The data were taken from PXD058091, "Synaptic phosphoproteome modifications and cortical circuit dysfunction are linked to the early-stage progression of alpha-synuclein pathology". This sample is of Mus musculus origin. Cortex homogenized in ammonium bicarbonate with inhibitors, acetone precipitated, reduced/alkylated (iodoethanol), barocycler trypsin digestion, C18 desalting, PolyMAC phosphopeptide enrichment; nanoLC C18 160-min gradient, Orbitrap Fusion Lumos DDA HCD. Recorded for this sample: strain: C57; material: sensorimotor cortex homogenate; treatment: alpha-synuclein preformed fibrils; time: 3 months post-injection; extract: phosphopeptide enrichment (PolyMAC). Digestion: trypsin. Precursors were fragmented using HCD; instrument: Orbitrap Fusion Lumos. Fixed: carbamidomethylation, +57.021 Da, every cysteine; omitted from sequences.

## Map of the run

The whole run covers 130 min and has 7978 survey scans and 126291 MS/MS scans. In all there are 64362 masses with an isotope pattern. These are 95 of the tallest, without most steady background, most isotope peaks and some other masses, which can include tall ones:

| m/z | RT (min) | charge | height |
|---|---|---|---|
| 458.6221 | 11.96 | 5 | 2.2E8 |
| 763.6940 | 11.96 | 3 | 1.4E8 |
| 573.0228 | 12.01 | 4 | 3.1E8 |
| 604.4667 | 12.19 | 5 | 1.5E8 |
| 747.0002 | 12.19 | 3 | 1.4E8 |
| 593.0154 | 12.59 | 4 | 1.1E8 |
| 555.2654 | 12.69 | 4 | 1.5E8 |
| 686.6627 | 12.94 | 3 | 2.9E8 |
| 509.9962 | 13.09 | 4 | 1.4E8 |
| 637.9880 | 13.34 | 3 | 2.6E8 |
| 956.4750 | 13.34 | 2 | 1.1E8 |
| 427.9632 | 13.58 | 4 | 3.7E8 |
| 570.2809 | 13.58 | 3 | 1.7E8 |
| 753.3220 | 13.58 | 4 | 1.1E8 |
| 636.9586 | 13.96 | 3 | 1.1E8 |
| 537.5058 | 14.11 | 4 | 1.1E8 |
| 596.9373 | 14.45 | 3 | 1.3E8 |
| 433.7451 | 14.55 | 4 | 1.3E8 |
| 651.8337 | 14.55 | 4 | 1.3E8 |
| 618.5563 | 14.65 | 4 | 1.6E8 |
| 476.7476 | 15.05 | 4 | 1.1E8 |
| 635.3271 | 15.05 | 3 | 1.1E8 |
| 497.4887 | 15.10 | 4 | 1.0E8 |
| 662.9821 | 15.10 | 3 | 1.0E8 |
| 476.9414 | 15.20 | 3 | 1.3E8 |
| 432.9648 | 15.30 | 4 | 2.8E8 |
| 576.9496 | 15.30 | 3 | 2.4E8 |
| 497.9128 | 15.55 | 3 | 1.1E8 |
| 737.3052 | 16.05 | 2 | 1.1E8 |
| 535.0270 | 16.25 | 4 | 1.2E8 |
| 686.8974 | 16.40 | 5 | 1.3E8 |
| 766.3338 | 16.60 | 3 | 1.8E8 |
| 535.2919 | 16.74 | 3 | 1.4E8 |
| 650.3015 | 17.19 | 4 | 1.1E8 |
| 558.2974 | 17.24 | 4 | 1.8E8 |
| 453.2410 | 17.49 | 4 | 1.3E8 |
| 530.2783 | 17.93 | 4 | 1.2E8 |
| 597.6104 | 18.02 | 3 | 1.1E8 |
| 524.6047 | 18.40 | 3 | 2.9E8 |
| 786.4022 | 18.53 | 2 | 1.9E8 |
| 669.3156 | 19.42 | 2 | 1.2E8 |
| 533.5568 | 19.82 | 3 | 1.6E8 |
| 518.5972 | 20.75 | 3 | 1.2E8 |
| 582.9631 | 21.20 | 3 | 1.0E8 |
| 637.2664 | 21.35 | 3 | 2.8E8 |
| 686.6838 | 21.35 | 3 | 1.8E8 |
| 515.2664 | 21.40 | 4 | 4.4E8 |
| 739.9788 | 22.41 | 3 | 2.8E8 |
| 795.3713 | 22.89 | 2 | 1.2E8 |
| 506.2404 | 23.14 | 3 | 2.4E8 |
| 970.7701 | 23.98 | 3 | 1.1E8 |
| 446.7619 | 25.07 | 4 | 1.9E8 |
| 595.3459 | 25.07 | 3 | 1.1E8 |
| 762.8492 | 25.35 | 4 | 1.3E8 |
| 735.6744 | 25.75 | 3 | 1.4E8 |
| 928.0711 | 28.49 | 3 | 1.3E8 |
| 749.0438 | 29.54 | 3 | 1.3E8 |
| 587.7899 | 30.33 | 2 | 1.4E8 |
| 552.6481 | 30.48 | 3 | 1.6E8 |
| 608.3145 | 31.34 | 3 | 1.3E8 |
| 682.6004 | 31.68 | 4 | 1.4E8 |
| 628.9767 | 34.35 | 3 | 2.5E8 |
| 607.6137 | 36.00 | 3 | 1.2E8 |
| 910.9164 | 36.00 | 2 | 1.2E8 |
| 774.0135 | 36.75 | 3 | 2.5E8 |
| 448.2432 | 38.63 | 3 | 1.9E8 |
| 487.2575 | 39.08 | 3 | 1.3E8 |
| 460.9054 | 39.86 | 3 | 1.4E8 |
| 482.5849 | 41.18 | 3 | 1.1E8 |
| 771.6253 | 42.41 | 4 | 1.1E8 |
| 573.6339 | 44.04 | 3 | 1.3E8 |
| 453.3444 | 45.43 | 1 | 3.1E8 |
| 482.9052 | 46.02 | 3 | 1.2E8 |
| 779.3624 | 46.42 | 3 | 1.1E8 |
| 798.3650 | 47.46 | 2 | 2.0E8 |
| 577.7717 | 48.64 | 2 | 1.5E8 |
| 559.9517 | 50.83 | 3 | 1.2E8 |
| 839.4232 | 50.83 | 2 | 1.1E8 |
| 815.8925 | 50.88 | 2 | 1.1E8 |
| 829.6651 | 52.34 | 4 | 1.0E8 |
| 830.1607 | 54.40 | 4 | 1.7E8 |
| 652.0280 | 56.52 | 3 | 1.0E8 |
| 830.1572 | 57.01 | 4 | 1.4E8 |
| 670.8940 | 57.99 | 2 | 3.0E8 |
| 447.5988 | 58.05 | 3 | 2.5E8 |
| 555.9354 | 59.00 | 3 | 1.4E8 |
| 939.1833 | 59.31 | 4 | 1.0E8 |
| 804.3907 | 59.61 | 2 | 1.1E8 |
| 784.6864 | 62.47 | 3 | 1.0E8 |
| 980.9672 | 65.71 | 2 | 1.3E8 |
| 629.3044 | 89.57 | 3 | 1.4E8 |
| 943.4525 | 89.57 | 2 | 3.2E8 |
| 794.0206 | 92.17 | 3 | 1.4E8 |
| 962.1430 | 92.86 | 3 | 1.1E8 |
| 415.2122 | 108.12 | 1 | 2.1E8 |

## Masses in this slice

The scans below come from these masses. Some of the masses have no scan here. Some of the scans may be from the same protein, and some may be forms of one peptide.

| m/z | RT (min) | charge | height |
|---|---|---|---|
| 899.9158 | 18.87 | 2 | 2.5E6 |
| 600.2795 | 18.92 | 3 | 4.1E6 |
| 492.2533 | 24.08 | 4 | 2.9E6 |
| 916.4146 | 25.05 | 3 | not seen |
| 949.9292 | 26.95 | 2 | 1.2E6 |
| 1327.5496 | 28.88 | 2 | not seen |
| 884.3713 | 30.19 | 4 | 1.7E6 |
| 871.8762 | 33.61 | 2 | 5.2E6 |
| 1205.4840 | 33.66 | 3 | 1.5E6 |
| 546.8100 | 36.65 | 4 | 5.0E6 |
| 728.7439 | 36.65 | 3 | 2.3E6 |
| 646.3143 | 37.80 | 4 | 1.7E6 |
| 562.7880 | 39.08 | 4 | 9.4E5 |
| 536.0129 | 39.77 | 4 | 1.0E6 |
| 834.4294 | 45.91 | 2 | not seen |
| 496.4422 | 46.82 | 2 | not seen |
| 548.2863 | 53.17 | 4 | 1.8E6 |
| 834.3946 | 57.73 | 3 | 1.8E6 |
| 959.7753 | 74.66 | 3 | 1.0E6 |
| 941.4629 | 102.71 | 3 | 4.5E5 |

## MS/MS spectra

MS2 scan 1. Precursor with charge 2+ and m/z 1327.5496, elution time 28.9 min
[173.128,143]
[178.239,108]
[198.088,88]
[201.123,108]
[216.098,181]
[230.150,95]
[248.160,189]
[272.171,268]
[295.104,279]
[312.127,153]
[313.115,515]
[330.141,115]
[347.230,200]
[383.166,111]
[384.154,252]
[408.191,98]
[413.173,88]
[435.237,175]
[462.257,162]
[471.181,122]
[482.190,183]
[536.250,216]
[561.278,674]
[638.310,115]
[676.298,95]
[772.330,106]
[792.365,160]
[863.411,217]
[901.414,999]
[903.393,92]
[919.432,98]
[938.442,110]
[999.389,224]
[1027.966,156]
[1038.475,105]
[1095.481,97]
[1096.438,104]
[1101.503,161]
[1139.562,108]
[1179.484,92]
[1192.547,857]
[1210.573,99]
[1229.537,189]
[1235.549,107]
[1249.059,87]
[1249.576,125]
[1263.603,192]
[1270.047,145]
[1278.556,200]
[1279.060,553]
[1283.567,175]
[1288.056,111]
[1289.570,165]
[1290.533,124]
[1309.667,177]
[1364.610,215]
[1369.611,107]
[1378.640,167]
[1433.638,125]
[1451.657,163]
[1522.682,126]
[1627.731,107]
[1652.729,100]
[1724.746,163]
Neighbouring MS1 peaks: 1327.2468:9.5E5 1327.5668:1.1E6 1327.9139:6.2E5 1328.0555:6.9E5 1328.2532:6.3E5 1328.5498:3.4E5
Candidate: TVMSGENADEASTAPGHPQDGS(+79.97)YPR, 0.99
Ions assigned:
ion	m/z
a2	173.128
b2	201.123
y2	272.171
y3	435.237
y5-H3PO4	561.278
y6-H3PO4	676.298
b8-H2O	772.330
y8-H3PO4	901.414
y8	999.389
y9-H3PO4	1038.475
y10-H3PO4	1095.481
y11-H3PO4	1192.547
p-H3PO4 2+	1278.556
p-H3PO4 2+ M+1	1279.060
y11	1290.533
y14-H3PO4	1451.657
y15-H3PO4	1522.682

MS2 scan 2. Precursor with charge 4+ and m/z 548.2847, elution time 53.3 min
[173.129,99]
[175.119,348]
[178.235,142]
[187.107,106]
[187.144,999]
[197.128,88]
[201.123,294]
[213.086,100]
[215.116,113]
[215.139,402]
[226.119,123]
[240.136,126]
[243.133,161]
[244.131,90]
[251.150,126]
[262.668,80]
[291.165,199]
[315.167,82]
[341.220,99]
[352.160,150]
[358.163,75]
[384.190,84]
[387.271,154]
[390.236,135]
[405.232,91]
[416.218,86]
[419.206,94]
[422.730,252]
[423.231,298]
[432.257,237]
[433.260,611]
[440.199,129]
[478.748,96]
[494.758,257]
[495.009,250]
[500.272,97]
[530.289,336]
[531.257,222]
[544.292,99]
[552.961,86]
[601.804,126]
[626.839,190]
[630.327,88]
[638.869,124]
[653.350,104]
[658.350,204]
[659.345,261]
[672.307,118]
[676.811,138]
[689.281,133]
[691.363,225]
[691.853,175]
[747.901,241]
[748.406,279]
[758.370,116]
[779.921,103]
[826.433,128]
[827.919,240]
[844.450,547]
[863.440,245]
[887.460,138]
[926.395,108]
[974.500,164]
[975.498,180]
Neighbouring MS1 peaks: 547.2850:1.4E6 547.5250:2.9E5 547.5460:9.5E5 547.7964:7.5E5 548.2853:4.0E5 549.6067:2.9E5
Candidate: DVHLACLEGAREESVHLVR, 0.99
Ions assigned:
ion	m/z
y1	175.119
a2	187.107
y4 2+	262.668
b3	352.160
y3	387.271
y17 4+	494.758
y17 4+ M+1	495.009
y11 2+	626.839
y17 3+	659.345
y12 2+	691.363
y13 2+	747.901
y13 2+ M+1	748.406
y14 2+	827.919
y15 2+	863.440

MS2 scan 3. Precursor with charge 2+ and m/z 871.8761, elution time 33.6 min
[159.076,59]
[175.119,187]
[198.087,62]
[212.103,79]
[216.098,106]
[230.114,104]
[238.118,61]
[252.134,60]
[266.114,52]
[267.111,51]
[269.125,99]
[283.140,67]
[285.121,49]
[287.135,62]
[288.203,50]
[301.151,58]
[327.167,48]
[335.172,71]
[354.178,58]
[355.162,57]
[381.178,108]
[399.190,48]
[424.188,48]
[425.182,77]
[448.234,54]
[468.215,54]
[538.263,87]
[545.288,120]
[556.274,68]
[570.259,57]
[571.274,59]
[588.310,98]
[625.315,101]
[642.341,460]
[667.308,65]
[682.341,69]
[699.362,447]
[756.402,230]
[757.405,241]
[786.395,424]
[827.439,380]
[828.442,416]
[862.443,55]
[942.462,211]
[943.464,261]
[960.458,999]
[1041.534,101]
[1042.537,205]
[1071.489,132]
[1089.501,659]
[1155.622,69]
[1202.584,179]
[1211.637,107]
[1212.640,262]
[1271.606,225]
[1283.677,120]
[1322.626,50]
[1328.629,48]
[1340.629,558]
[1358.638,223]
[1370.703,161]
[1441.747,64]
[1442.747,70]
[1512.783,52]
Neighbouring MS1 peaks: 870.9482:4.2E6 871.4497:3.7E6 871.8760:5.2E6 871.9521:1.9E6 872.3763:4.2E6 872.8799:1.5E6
Candidate: ASQSS(+79.97)LESSSGPPCIR, 0.85 or ASQS(+79.97)SLESSSGPPCIR, 0.15
The doubt is over which residue is modified.
Ions assigned (best match):
ion	m/z
b2	159.076
y1	175.119
internal-SQ-H2O	198.087
internal-SQ	216.098
internal-GPP	252.134
b3-H2O	269.125
b3	287.135
y2	288.203
y3	448.234
y4	545.288
b6-H3PO4	556.274
y5-NH3	625.315
y5	642.341
y6-NH3	682.341
y6	699.362
y7	786.395
y9	960.458
y10-H2O	1071.489
y10	1089.501
y11	1202.584
y12-H3PO4	1271.606
y13-H3PO4	1358.638
Another precursor seems to contribute: QTAASAGLVDAPAPSAASR/2 at m/z 870.95, with b2 230.114, b3 301.151, y6 588.310, y8 756.402, y9 827.439, y10 942.462, y11 1041.534, y13 1211.637

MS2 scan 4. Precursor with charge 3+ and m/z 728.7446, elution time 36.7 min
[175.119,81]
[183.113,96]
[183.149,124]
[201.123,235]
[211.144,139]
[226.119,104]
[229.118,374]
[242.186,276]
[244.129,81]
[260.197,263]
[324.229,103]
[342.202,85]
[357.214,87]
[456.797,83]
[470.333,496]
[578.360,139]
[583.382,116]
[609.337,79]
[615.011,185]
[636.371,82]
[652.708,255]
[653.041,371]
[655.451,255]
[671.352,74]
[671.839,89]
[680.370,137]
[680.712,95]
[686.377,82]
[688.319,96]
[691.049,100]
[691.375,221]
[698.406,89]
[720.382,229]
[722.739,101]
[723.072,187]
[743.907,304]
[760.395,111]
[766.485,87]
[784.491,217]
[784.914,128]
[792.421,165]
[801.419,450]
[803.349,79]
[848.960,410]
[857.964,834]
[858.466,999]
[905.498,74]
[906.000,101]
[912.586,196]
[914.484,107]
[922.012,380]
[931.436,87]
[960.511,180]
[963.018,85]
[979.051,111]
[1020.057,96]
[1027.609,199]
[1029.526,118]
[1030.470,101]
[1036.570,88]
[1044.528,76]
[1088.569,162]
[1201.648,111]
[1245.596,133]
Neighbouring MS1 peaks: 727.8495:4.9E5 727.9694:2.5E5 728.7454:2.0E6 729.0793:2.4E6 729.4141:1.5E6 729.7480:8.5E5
Candidate: RFFTS(+79.97)LVLLDLISEIPLK, 0.65 or RFFT(+79.97)SLVLLDLISEIPLK, 0.25
The doubt is over which residue is modified.
Ions assigned (best match):
ion	m/z
y2-H2O	242.186
y2	260.197
y8 2+	456.797
y4	470.333
p-H2O 3+	722.739
p-NH3 3+	723.072
b13-NH3 2+	784.914
b15-H2O 2+	905.498
b15-H2O 2+ M+1	906.000
y8	912.586
b15 2+	914.484
b7	931.436
b16 2+	963.018
y9	1027.609
b8	1044.528

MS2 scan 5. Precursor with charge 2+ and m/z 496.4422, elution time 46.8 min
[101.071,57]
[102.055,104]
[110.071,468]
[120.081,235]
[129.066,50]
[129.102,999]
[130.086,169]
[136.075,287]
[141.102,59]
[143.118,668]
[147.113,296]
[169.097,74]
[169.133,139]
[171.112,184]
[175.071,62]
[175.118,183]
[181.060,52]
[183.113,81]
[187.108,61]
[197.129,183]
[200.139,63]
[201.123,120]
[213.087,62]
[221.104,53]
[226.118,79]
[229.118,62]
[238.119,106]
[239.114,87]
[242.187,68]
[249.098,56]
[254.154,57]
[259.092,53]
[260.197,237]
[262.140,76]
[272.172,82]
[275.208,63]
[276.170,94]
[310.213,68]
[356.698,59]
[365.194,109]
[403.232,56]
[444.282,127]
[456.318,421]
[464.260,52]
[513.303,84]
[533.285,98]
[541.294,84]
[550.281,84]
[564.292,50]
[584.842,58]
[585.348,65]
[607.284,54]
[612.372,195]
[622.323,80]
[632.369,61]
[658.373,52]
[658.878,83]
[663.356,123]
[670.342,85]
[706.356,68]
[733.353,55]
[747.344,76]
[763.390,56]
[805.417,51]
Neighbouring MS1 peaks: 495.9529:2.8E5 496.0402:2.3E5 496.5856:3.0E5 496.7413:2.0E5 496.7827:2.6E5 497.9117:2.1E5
Candidate: unassigned

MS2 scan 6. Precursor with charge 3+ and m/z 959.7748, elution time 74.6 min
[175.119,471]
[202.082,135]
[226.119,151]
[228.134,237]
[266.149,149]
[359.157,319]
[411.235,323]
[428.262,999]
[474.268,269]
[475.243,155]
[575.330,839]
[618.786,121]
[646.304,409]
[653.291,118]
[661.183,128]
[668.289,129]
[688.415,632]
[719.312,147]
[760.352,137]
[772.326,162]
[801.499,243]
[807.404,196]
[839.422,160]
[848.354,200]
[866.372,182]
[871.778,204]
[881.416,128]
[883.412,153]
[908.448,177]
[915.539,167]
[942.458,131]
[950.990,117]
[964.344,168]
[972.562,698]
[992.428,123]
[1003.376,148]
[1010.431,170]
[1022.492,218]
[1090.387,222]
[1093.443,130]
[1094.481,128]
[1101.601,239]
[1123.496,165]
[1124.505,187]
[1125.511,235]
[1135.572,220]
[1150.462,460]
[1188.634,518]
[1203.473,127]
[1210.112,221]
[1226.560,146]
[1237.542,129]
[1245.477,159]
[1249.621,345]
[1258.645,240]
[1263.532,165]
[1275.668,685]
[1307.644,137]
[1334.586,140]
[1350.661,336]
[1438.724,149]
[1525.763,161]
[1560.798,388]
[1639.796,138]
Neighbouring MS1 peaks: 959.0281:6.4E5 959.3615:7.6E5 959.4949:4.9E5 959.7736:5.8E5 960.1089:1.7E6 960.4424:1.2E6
Candidate: QPS(+79.97)RESTDGSINSYSSEGNLIFPGVR, 0.30 or QPSRES(+79.97)TDGSINSYSSEGNLIFPGVR, 0.25 or QPSRESTDGS(+79.97)INSYSSEGNLIFPGVR, 0.20 or QPSREST(+79.97)DGSINSYSSEGNLIFPGVR, 0.20
The doubt is over which residue is modified.
Ions assigned (best match):
ion	m/z
y1	175.119
internal-NS	202.082
b2	226.119
internal-IN	228.134
y4-NH3	411.235
y4	428.262
y5	575.330
y6	688.415
y7	801.499
y8	915.539
b8-NH3	964.344
y9	972.562
y10	1101.601
y11	1188.634
y12-NH3	1258.645
y12	1275.668
y13	1438.724
y14	1525.763
y15	1639.796

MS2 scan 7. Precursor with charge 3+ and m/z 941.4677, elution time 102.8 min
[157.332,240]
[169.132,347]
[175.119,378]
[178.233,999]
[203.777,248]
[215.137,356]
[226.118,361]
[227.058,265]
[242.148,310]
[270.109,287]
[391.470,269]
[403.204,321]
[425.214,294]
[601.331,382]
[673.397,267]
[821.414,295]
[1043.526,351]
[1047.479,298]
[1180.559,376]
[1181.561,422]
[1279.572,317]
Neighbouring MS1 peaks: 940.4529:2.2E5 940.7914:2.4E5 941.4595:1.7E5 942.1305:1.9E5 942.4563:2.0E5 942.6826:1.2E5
Candidate: none found

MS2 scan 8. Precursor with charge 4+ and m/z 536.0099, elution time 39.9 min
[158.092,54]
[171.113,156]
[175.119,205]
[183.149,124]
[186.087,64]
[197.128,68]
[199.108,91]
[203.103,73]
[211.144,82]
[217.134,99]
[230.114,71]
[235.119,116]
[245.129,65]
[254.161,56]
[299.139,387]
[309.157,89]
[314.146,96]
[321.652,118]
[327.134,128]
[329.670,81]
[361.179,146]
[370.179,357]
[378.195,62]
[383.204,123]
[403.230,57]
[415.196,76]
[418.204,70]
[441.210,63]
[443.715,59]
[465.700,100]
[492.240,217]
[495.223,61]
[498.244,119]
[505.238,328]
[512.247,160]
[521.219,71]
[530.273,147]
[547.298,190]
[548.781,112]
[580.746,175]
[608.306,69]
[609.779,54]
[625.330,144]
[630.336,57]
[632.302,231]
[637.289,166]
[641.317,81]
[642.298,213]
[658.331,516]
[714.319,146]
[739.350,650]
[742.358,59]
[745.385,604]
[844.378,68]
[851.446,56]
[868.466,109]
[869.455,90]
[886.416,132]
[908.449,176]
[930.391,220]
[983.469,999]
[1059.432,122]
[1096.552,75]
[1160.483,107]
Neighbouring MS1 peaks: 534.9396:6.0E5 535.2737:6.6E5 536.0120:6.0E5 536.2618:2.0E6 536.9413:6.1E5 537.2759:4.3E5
Candidate: RPEFQPLLTESESEHGER, 0.90
Ions assigned:
ion	m/z
y1-NH3	158.092
y1	175.119
b2	254.161
y5 2+	314.146
b5 2+	329.670
y3	361.179
b6 2+	378.195
b3	383.204
y8 2+	465.700
y4	498.244
y9-H2O 2+	521.219
b4	530.273
y10 2+	580.746
a5	630.336
y11 2+	637.289
b5	658.331
y6	714.319
y13 2+	742.358
b7-NH3	851.446
b7	868.466
y8	930.391
y9	1059.432
y10	1160.483
Another precursor seems to contribute: YYLNDLDR/2 at m/z 536.26, with b2 327.134, y3 403.230, y5 632.302, y6 745.385, y7 908.449

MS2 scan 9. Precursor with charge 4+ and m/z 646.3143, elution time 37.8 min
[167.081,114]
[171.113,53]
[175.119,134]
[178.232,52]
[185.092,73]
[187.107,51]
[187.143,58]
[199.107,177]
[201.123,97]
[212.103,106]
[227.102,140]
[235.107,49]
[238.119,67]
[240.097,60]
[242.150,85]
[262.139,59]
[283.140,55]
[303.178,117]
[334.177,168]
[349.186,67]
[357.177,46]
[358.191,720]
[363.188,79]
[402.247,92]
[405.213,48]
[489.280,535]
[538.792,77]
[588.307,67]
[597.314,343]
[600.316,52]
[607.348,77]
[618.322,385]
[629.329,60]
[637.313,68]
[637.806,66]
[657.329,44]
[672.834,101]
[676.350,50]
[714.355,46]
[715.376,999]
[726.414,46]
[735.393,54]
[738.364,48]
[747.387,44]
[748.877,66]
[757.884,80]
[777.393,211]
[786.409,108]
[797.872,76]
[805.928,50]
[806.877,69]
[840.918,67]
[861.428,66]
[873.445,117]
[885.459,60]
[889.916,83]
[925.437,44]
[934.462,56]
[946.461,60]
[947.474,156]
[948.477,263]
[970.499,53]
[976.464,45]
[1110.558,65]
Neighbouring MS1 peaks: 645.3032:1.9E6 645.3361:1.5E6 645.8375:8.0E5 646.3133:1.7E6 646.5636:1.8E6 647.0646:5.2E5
Candidate: GIYASERPKSLGDAS(+79.97)PSAPESVGAR, 0.80 or GIYASERPKS(+79.97)LGDASPSAPESVGAR, 0.15
The doubt is over which residue is modified.
Ions assigned (best match):
ion	m/z
internal-PS-H2O	167.081
b2	171.113
y1	175.119
internal-PS	185.092
internal-SV	187.107
internal-PE-CO	199.107
internal-SL	201.123
internal-PE	227.102
internal-YA	235.107
y3	303.178
b3	334.177
y7-H2O 2+	349.186
internal-LGDA	357.177
y7 2+	358.191
y4	402.247
b4	405.213
y5	489.280
y6-H2O	600.316
y6	618.322
y7	715.376
b15-H3PO4 2+	757.884
b7	777.393
y8	786.409
b15-H2O 2+	797.872
b15 2+	806.877
y9	873.445
b17-H2O 2+	889.916
b18-H2O 2+	925.437
y10	970.499
y12-H3PO4	1110.558

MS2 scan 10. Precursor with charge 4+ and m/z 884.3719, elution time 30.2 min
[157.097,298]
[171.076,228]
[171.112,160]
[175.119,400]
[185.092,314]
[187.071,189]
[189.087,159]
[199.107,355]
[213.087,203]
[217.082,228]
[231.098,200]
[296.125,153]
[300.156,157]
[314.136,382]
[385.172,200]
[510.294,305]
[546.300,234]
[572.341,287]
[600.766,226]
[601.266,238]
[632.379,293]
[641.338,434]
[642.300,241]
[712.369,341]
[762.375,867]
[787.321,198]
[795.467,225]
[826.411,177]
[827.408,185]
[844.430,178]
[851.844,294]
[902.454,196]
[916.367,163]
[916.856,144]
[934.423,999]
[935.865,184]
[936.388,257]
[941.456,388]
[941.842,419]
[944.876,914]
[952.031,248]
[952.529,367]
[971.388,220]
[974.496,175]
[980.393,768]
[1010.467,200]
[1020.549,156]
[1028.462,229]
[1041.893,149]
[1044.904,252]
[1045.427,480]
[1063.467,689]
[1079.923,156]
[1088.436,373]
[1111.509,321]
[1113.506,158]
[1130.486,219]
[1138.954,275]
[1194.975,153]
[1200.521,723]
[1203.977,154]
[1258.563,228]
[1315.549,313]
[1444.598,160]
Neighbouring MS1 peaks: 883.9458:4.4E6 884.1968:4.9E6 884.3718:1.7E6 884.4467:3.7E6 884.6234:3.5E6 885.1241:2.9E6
Candidate: TPTPLMANDSTETSEAGEEEEDHEGDSENKER, 0.90 or PTTPLMANDSTETSEAGEEEEDHEGDSENKER, 0.05
The peaks leave doubt about the order of one residue pair.
Ions assigned (best match):
ion	m/z
internal-ST-H2O	171.076
a2	171.112
y1	175.119
internal-GE	187.071
internal-ST	189.087
b2	199.107
internal-TE-H2O	213.087
internal-SE	217.082
internal-TE	231.098
b3	300.156
b5	510.294
y4	546.300
y10 2+	600.766
y10 2+ M+1	601.266
b6	641.338
b7	712.369
y6	762.375
y13 2+	787.321
b8	826.411
b8 M+1	827.408
y14 2+	851.844
y15 2+	916.367
y8	934.423
y16-H2O 2+	935.865
y16 2+	944.876
y17-H2O 2+	971.388
y17 2+	980.393
b10-H2O	1010.467
b10	1028.462
y18 2+	1044.904
y9	1063.467
y19-NH3 2+	1079.923
y19 2+	1088.436
b11-H2O	1111.509
y20 2+	1138.954
y21-NH3 2+	1194.975
y10	1200.521
b12	1258.563
y11	1315.549
y12	1444.598

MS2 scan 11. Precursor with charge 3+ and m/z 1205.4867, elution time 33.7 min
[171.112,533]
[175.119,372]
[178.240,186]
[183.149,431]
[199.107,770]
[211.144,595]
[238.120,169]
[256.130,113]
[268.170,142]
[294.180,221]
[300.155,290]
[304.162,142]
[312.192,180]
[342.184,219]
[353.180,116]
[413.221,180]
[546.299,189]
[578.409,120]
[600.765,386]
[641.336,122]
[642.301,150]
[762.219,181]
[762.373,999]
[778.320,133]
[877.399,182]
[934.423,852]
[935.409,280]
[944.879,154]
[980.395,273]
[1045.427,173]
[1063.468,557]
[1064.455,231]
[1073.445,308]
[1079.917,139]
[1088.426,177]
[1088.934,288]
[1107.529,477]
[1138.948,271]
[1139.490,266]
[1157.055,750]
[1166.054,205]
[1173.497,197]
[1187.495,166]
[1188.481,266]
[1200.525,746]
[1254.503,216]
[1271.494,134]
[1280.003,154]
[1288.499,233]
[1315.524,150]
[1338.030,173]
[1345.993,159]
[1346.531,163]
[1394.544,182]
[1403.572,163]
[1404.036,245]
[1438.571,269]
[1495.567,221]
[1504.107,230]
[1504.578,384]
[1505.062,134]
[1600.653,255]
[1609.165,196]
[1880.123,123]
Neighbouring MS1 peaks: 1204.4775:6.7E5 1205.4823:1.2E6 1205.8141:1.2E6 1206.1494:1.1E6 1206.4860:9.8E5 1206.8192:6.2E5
Compared with scan 10, the neutral mass is about 79.98 Da heavier. Recurring here: scan 10's y8, y9, y10, y10 2+, y16 2+, y17 2+, y19 2+ and y20 2+.
Candidate: TPTPLMANDS(+79.97)TETSEAGEEEEDHEGDSENKER, 0.65 or TPTPLMANDST(+79.97)ETSEAGEEEEDHEGDSENKER, 0.30
The doubt is over which residue is modified.
Ions assigned (best match):
ion	m/z
a2	171.112
y1	175.119
internal-PL-CO	183.149
b2	199.107
internal-PL	211.144
internal-TPL-H2O	294.180
b3	300.155
y2	304.162
internal-TPL	312.192
internal-PLM	342.184
internal-PLMA	413.221
y4	546.299
y10 2+	600.765
b6	641.336
y6	762.373
y13-H2O 2+	778.320
y7	877.399
y8	934.423
y16 2+	944.879
y17 2+	980.395
y9	1063.468
y19-NH3 2+	1079.917
y19 2+	1088.426
y19 2+ M+1	1088.934
y20 2+	1138.948
y10	1200.525
y23-H3PO4 2+	1288.499
y26-H3PO4 2+	1438.571
y29-H3PO4 2+	1609.165

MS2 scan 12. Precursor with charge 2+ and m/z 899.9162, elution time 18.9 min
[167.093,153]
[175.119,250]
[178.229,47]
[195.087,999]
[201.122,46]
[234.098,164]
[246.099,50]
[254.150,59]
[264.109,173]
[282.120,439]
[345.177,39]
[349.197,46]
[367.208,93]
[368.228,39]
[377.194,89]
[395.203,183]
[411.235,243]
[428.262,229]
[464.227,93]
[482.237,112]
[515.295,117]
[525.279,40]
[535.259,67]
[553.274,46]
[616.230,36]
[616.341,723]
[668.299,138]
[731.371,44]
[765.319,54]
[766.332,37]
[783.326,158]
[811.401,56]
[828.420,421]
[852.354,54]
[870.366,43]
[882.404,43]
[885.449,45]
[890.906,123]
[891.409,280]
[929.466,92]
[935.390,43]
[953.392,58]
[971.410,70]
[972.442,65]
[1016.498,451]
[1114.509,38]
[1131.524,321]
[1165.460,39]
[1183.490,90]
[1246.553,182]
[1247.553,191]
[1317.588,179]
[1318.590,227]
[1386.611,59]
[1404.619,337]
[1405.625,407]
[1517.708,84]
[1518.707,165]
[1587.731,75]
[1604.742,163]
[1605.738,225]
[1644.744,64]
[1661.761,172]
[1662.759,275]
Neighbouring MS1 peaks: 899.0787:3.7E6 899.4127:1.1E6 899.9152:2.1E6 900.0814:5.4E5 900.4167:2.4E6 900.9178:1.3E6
Candidate: HGSLSADDSTPDTSPGVR, 0.99
Ions assigned:
ion	m/z
a2	167.093
y1	175.119
b2	195.087
internal-SL	201.122
internal-PGV	254.150
b3-H2O	264.109
b3	282.120
internal-GSLS	345.177
a4	367.208
b4-H2O	377.194
b4	395.203
y4-NH3	411.235
y4	428.262
b5-H2O	464.227
b5	482.237
y5	515.295
a6	525.279
b6-H2O	535.259
b6	553.274
y6	616.341
b7	668.299
y7	731.371
b8-H2O	765.319
b8	783.326
y8-NH3	811.401
y8	828.420
b9-H2O	852.354
b9	870.366
p-H2O 2+	890.906
p-NH3 2+	891.409
y9	929.466
b10-H2O	953.392
b10	971.410
y10	1016.498
y11-NH3	1114.509
y11	1131.524
b12-H2O	1165.460
b12	1183.490
y12	1246.553
y12 M+1	1247.553
y13	1317.588
y13 M+1	1318.590
y14-H2O	1386.611
y14	1404.619
y14 M+1	1405.625
y15	1517.708
y16-NH3	1587.731
y16	1604.742
y16 M+1	1605.738
y17-NH3	1644.744
y17	1661.761
y17 M+1	1662.759

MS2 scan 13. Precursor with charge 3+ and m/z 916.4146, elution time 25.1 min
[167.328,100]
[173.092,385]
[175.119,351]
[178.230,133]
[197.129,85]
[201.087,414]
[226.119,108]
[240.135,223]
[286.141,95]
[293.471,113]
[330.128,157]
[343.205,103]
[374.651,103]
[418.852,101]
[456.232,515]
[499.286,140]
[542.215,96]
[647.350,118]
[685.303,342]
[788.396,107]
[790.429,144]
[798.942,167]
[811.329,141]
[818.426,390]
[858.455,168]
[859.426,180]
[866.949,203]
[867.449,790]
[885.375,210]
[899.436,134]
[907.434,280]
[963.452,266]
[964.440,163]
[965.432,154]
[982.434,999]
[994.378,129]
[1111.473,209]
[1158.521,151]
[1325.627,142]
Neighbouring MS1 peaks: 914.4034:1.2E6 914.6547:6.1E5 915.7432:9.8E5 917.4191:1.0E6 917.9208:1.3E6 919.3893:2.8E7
Candidate: AEETEQMIEKETSKEPAEGGDGSHR picked at isotope +2, 0.60 or AEETEQ(+0.98)MIEKETSKEPAEGGDGSHR picked at isotope +1, 0.30
A deamidated peptide is hard to tell from a heavier isotope of the unmodified one.
Ions assigned (best match):
ion	m/z
a2	173.092
y1	175.119
b2	201.087
b3	330.128
y4	456.232
b5-H2O	542.215
y7	685.303
y9	885.375
y10	982.434
y11	1111.473

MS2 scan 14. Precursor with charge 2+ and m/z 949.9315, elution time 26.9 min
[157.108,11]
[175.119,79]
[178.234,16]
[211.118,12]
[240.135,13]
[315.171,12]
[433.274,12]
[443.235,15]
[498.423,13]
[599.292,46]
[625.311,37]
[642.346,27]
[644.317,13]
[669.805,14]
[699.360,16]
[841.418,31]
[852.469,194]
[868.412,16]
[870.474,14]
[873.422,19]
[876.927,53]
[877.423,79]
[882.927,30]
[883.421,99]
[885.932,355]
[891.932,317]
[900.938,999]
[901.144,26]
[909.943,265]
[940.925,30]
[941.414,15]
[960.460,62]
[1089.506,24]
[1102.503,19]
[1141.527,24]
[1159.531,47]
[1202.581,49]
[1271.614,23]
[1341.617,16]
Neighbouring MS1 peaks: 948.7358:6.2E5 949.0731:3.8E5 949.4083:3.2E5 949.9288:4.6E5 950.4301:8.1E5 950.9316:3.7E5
Relative to scan 3, this peptide measures about 156.11 Da heavier. Recurring here: that scan's y1, y5, y6, y9, y10 and y11. Moved by the same mass: scan 3's b3 to 443.235 (b4 here).
Candidate: RASQSS(+79.97)LESSSGPPCIR, 0.70 or RASQS(+79.97)SLESSSGPPCIR, 0.20
The doubt is over which residue is modified.
Ions assigned (best match):
ion	m/z
y1-H2O	157.108
y1	175.119
b2-NH3	211.118
b4	443.235
b6-H3PO4	599.292
y5-NH3	625.311
y5	642.346
y6	699.360
b8-H3PO4	841.418
y8	873.422
p-H3PO4 2+	900.938
p-H2O 2+	940.925
p-NH3 2+	941.414
y9	960.460
y10	1089.506
b11-H3PO4	1102.503
b12-H3PO4	1159.531
y11	1202.581
y12-H3PO4	1271.614

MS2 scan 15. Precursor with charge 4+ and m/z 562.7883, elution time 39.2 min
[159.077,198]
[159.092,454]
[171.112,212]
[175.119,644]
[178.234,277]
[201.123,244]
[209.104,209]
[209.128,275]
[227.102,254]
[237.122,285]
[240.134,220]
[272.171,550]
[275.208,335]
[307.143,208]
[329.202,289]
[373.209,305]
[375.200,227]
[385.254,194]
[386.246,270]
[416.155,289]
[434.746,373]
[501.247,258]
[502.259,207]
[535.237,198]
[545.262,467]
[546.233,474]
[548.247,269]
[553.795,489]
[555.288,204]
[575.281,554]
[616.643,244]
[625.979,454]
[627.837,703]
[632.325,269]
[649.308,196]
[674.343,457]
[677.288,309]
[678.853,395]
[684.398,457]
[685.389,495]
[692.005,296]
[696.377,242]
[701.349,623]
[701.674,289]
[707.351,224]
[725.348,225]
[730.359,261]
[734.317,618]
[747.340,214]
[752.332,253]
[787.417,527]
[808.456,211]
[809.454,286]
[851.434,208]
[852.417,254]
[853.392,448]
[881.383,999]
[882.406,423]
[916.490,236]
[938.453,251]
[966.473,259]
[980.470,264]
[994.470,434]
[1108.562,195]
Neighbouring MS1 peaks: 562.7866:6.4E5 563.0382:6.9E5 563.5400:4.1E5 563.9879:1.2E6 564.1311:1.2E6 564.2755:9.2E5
Candidate: FREDEGFIKEEERPLPEK, 0.90
Ions assigned:
ion	m/z
y3	373.209
y7 2+	434.746
b4	548.247
y9-NH3 2+	555.288
b15 3+	625.979
y10 2+	627.837
b5	677.288
b17 3+	701.349
b6	734.317
b7	881.383
b15 2+	938.453
a8	966.473
b8	994.470
y9-H2O	1108.562

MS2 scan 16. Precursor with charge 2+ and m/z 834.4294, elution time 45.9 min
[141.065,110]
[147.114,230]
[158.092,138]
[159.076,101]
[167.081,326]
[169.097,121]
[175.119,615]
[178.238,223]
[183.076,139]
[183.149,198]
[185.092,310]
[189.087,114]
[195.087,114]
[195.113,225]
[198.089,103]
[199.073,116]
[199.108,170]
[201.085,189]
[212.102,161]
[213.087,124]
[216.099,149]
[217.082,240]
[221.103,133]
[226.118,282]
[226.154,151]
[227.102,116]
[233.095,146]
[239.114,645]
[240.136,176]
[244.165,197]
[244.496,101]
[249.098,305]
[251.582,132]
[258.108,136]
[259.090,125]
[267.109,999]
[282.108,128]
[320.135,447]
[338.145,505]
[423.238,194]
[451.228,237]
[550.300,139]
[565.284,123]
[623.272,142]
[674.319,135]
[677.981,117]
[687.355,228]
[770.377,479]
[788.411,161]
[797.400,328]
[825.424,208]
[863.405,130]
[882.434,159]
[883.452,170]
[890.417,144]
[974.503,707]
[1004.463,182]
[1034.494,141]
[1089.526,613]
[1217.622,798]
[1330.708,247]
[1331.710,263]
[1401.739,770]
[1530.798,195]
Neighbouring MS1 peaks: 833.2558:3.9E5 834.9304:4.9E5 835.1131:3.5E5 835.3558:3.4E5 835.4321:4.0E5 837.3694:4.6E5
Candidate: HEAIKDSVTHLFDR, 0.99
Ions assigned:
ion	m/z
y1-NH3	158.092
y1	175.119
internal-EA-H2O	183.076
internal-EA	201.085
a2	239.114
b2-H2O	249.098
b2	267.109
b3-H2O	320.135
b3	338.145
b4	451.228
y4	550.300
y5	687.355
y6	788.411
p-H2O 2+	825.424
y8	974.503
y9	1089.526
y10	1217.622
y11	1330.708
y11 M+1	1331.710
y12	1401.739
y13	1530.798

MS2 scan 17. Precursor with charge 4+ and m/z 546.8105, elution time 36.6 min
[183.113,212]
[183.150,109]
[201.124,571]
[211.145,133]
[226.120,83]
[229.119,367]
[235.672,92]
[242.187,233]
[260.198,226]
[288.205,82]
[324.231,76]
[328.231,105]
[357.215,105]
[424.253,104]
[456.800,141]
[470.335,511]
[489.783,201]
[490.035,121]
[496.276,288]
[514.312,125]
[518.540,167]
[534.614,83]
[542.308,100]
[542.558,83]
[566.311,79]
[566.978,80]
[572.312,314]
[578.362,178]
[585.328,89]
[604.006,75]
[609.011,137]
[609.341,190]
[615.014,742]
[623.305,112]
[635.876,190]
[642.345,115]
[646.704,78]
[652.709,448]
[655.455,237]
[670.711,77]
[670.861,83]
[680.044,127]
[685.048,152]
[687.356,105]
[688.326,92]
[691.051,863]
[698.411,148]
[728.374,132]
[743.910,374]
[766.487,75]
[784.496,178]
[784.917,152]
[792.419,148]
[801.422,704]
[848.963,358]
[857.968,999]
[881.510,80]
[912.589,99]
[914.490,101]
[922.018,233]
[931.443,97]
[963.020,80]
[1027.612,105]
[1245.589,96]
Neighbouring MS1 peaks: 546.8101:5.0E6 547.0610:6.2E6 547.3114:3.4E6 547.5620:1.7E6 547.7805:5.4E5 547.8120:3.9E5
Candidate: RFFTS(+79.97)LVLLDLISEIPLK, 0.60 or RFFT(+79.97)SLVLLDLISEIPLK, 0.25
The doubt is over which residue is modified.
Ions assigned (best match):
ion	m/z
y4 2+	235.672
y2-H2O	242.187
y2	260.198
y8 2+	456.800
y4	470.335
y9 2+	514.312
p-H2O 4+	542.308
p-NH3 4+	542.558
b13-NH3 2+	784.917
y8	912.589
b15 2+	914.490
b7	931.443
b16 2+	963.020
y9	1027.612

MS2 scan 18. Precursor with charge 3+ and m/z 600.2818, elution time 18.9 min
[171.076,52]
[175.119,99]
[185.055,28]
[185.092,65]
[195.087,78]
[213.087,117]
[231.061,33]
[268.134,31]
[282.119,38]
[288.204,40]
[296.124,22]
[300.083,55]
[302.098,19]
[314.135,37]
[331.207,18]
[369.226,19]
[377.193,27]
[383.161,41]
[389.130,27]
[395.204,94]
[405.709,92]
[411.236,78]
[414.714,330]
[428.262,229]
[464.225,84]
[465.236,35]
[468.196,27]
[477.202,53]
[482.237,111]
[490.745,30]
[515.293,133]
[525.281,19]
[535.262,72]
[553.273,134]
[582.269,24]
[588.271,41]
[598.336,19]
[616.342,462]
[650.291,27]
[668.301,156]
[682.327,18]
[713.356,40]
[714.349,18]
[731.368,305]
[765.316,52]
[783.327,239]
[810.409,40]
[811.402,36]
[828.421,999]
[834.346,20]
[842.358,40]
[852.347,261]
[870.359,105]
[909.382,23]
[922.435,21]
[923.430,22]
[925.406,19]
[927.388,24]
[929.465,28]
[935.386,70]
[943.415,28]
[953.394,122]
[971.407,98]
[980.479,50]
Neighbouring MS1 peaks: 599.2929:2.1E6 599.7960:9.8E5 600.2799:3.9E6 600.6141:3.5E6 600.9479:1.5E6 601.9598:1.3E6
The same neutral mass as scan 12, at another charge and at about the same time. The peaks in common include scan 12's b10, y1, y4, y5, y6, y7, y8 and y9.
Candidate: HGSLSADDSTPDTSPGVR, 0.99
Ions assigned:
ion	m/z
y1	175.119
internal-SP	185.092
b2	195.087
internal-PD	213.087
internal-DD	231.061
b6-H2O 2+	268.134
b3	282.119
internal-TPD-H2O	296.124
internal-ADD	302.098
internal-TPD	314.135
y3	331.207
b4-H2O	377.193
b8-H2O 2+	383.161
internal-SADD	389.130
b4	395.204
y8-H2O 2+	405.709
y4-NH3	411.236
y8 2+	414.714
y4	428.262
b5-H2O	464.225
y9 2+	465.236
b10-H2O 2+	477.202
b5	482.237
y5	515.293
a6	525.281
b6-H2O	535.262
b6	553.273
y6-H2O	598.336
y6	616.342
b7-H2O	650.291
b7	668.301
y7-H2O	713.356
y7	731.368
b8-H2O	765.316
b8	783.327
y8-H2O	810.409
y8-NH3	811.402
y8	828.421
a9	842.358
b9-H2O	852.347
b9	870.359
y9	929.465
a10	943.415
b10-H2O	953.394
b10	971.407

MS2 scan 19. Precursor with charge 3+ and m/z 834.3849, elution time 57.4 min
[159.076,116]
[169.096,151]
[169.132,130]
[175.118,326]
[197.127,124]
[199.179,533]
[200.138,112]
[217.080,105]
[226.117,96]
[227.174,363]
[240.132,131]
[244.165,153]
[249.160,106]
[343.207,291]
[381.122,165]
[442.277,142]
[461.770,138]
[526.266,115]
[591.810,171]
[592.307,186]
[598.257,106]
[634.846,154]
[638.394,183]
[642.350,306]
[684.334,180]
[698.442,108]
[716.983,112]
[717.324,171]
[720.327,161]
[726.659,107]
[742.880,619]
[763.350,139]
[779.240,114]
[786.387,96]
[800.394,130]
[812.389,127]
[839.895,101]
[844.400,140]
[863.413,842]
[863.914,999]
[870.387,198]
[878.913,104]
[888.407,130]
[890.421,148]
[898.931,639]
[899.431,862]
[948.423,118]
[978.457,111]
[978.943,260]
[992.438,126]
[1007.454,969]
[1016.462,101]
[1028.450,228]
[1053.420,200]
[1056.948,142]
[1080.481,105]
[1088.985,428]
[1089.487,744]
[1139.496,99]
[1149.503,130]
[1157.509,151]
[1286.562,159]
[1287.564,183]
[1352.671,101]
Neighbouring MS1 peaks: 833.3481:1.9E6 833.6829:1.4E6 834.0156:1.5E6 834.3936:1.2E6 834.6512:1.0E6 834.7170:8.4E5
Candidate: LLYGCAGS(+79.97)DSECSAVGRPVPLGR, 0.99
Ions assigned:
ion	m/z
y1	175.118
a2	199.179
b2	227.174
internal-YGC	381.122
y4	442.277
y12 2+	634.846
y6	638.394
y14 2+	742.880
y15 2+	800.394
y17-H3PO4 2+	863.413
y17-H3PO4 2+ M+1	863.914
y18-H3PO4 2+	898.931
y18-H3PO4 2+ M+1	899.431
y19-H3PO4 2+	978.943
y20-H3PO4 2+	1007.454
y21-H3PO4 2+	1088.985
y21-H3PO4 2+ M+1	1089.487

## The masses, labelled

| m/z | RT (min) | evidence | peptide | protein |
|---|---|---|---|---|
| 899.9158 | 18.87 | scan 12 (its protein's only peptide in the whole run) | HGSLSADDSTPDTSPGVR | C2cd4c (rests on one peptide) |
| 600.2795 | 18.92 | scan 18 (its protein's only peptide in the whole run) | HGSLSADDSTPDTSPGVR | C2cd4c (rests on one peptide) |
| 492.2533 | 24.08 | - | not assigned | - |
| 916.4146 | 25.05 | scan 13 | AEETEQMIEKETSKEPAEGGDGSHR picked at isotope +2 (uncertain) | Vat1l |
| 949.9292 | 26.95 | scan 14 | RASQSS(+79.97)LESSSGPPCIR (site uncertain) | Rims1 |
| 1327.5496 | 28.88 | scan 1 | TVMSGENADEASTAPGHPQDGS(+79.97)YPR | Kcna1 |
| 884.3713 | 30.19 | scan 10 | TPTPLMANDSTETSEAGEEEEDHEGDSENKER | Vat1l |
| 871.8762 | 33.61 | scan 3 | ASQSS(+79.97)LESSSGPPCIR (site uncertain) | Rims1 |
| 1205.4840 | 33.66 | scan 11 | TPTPLMANDS(+79.97)TETSEAGEEEEDHEGDSENKER (site uncertain) | Vat1l |
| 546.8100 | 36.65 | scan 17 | RFFTS(+79.97)LVLLDLISEIPLK (site uncertain) | Polq |
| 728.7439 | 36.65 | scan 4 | RFFTS(+79.97)LVLLDLISEIPLK (site uncertain) | Polq |
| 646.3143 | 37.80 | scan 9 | GIYASERPKSLGDAS(+79.97)PSAPESVGAR (site uncertain) | Dact3 |
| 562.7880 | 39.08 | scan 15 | FREDEGFIKEEERPLPEK | Kcna1 |
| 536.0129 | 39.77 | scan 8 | RPEFQPLLTESESEHGER | Epm2aip1 |
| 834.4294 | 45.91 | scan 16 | HEAIKDSVTHLFDR | Vat1l |
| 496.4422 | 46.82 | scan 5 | not assigned | - |
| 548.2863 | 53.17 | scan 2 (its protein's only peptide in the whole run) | DVHLACLEGAREESVHLVR | Clec16a (rests on one peptide) |
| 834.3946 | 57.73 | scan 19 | LLYGCAGS(+79.97)DSECSAVGRPVPLGR | Dact3 |
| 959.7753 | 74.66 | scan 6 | QPS(+79.97)RESTDGSINSYSSEGNLIFPGVR (site uncertain) | Rims1 |
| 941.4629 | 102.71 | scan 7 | not assigned | - |

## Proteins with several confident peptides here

- Scans 1 and 15: 2 peptides of Potassium voltage-gated channel subfamily A member 1 (Kcna1, P16388). These scans cover residues 2-26 and 130-147 of its 495 residues.
- Scans 3, 6 and 14: 3 peptides of Regulating synaptic membrane exocytosis protein 1 (Rims1, Q99NE5). These scans cover residues 1255-1280 and 1446-1462 of its 1463 residues.
- Scans 9 and 19: 2 peptides of Dapper homolog 3 (Dact3, Q0PHV7). These scans cover residues 156-180 and 489-511 of its 610 residues.
- Scans 10, 11, 13 and 16: 3 peptides of Synaptic vesicle membrane protein VAT-1 homolog-like (Vat1l, Q80TB8). These scans cover residues 9-33, 216-229 and 381-412 of its 417 residues.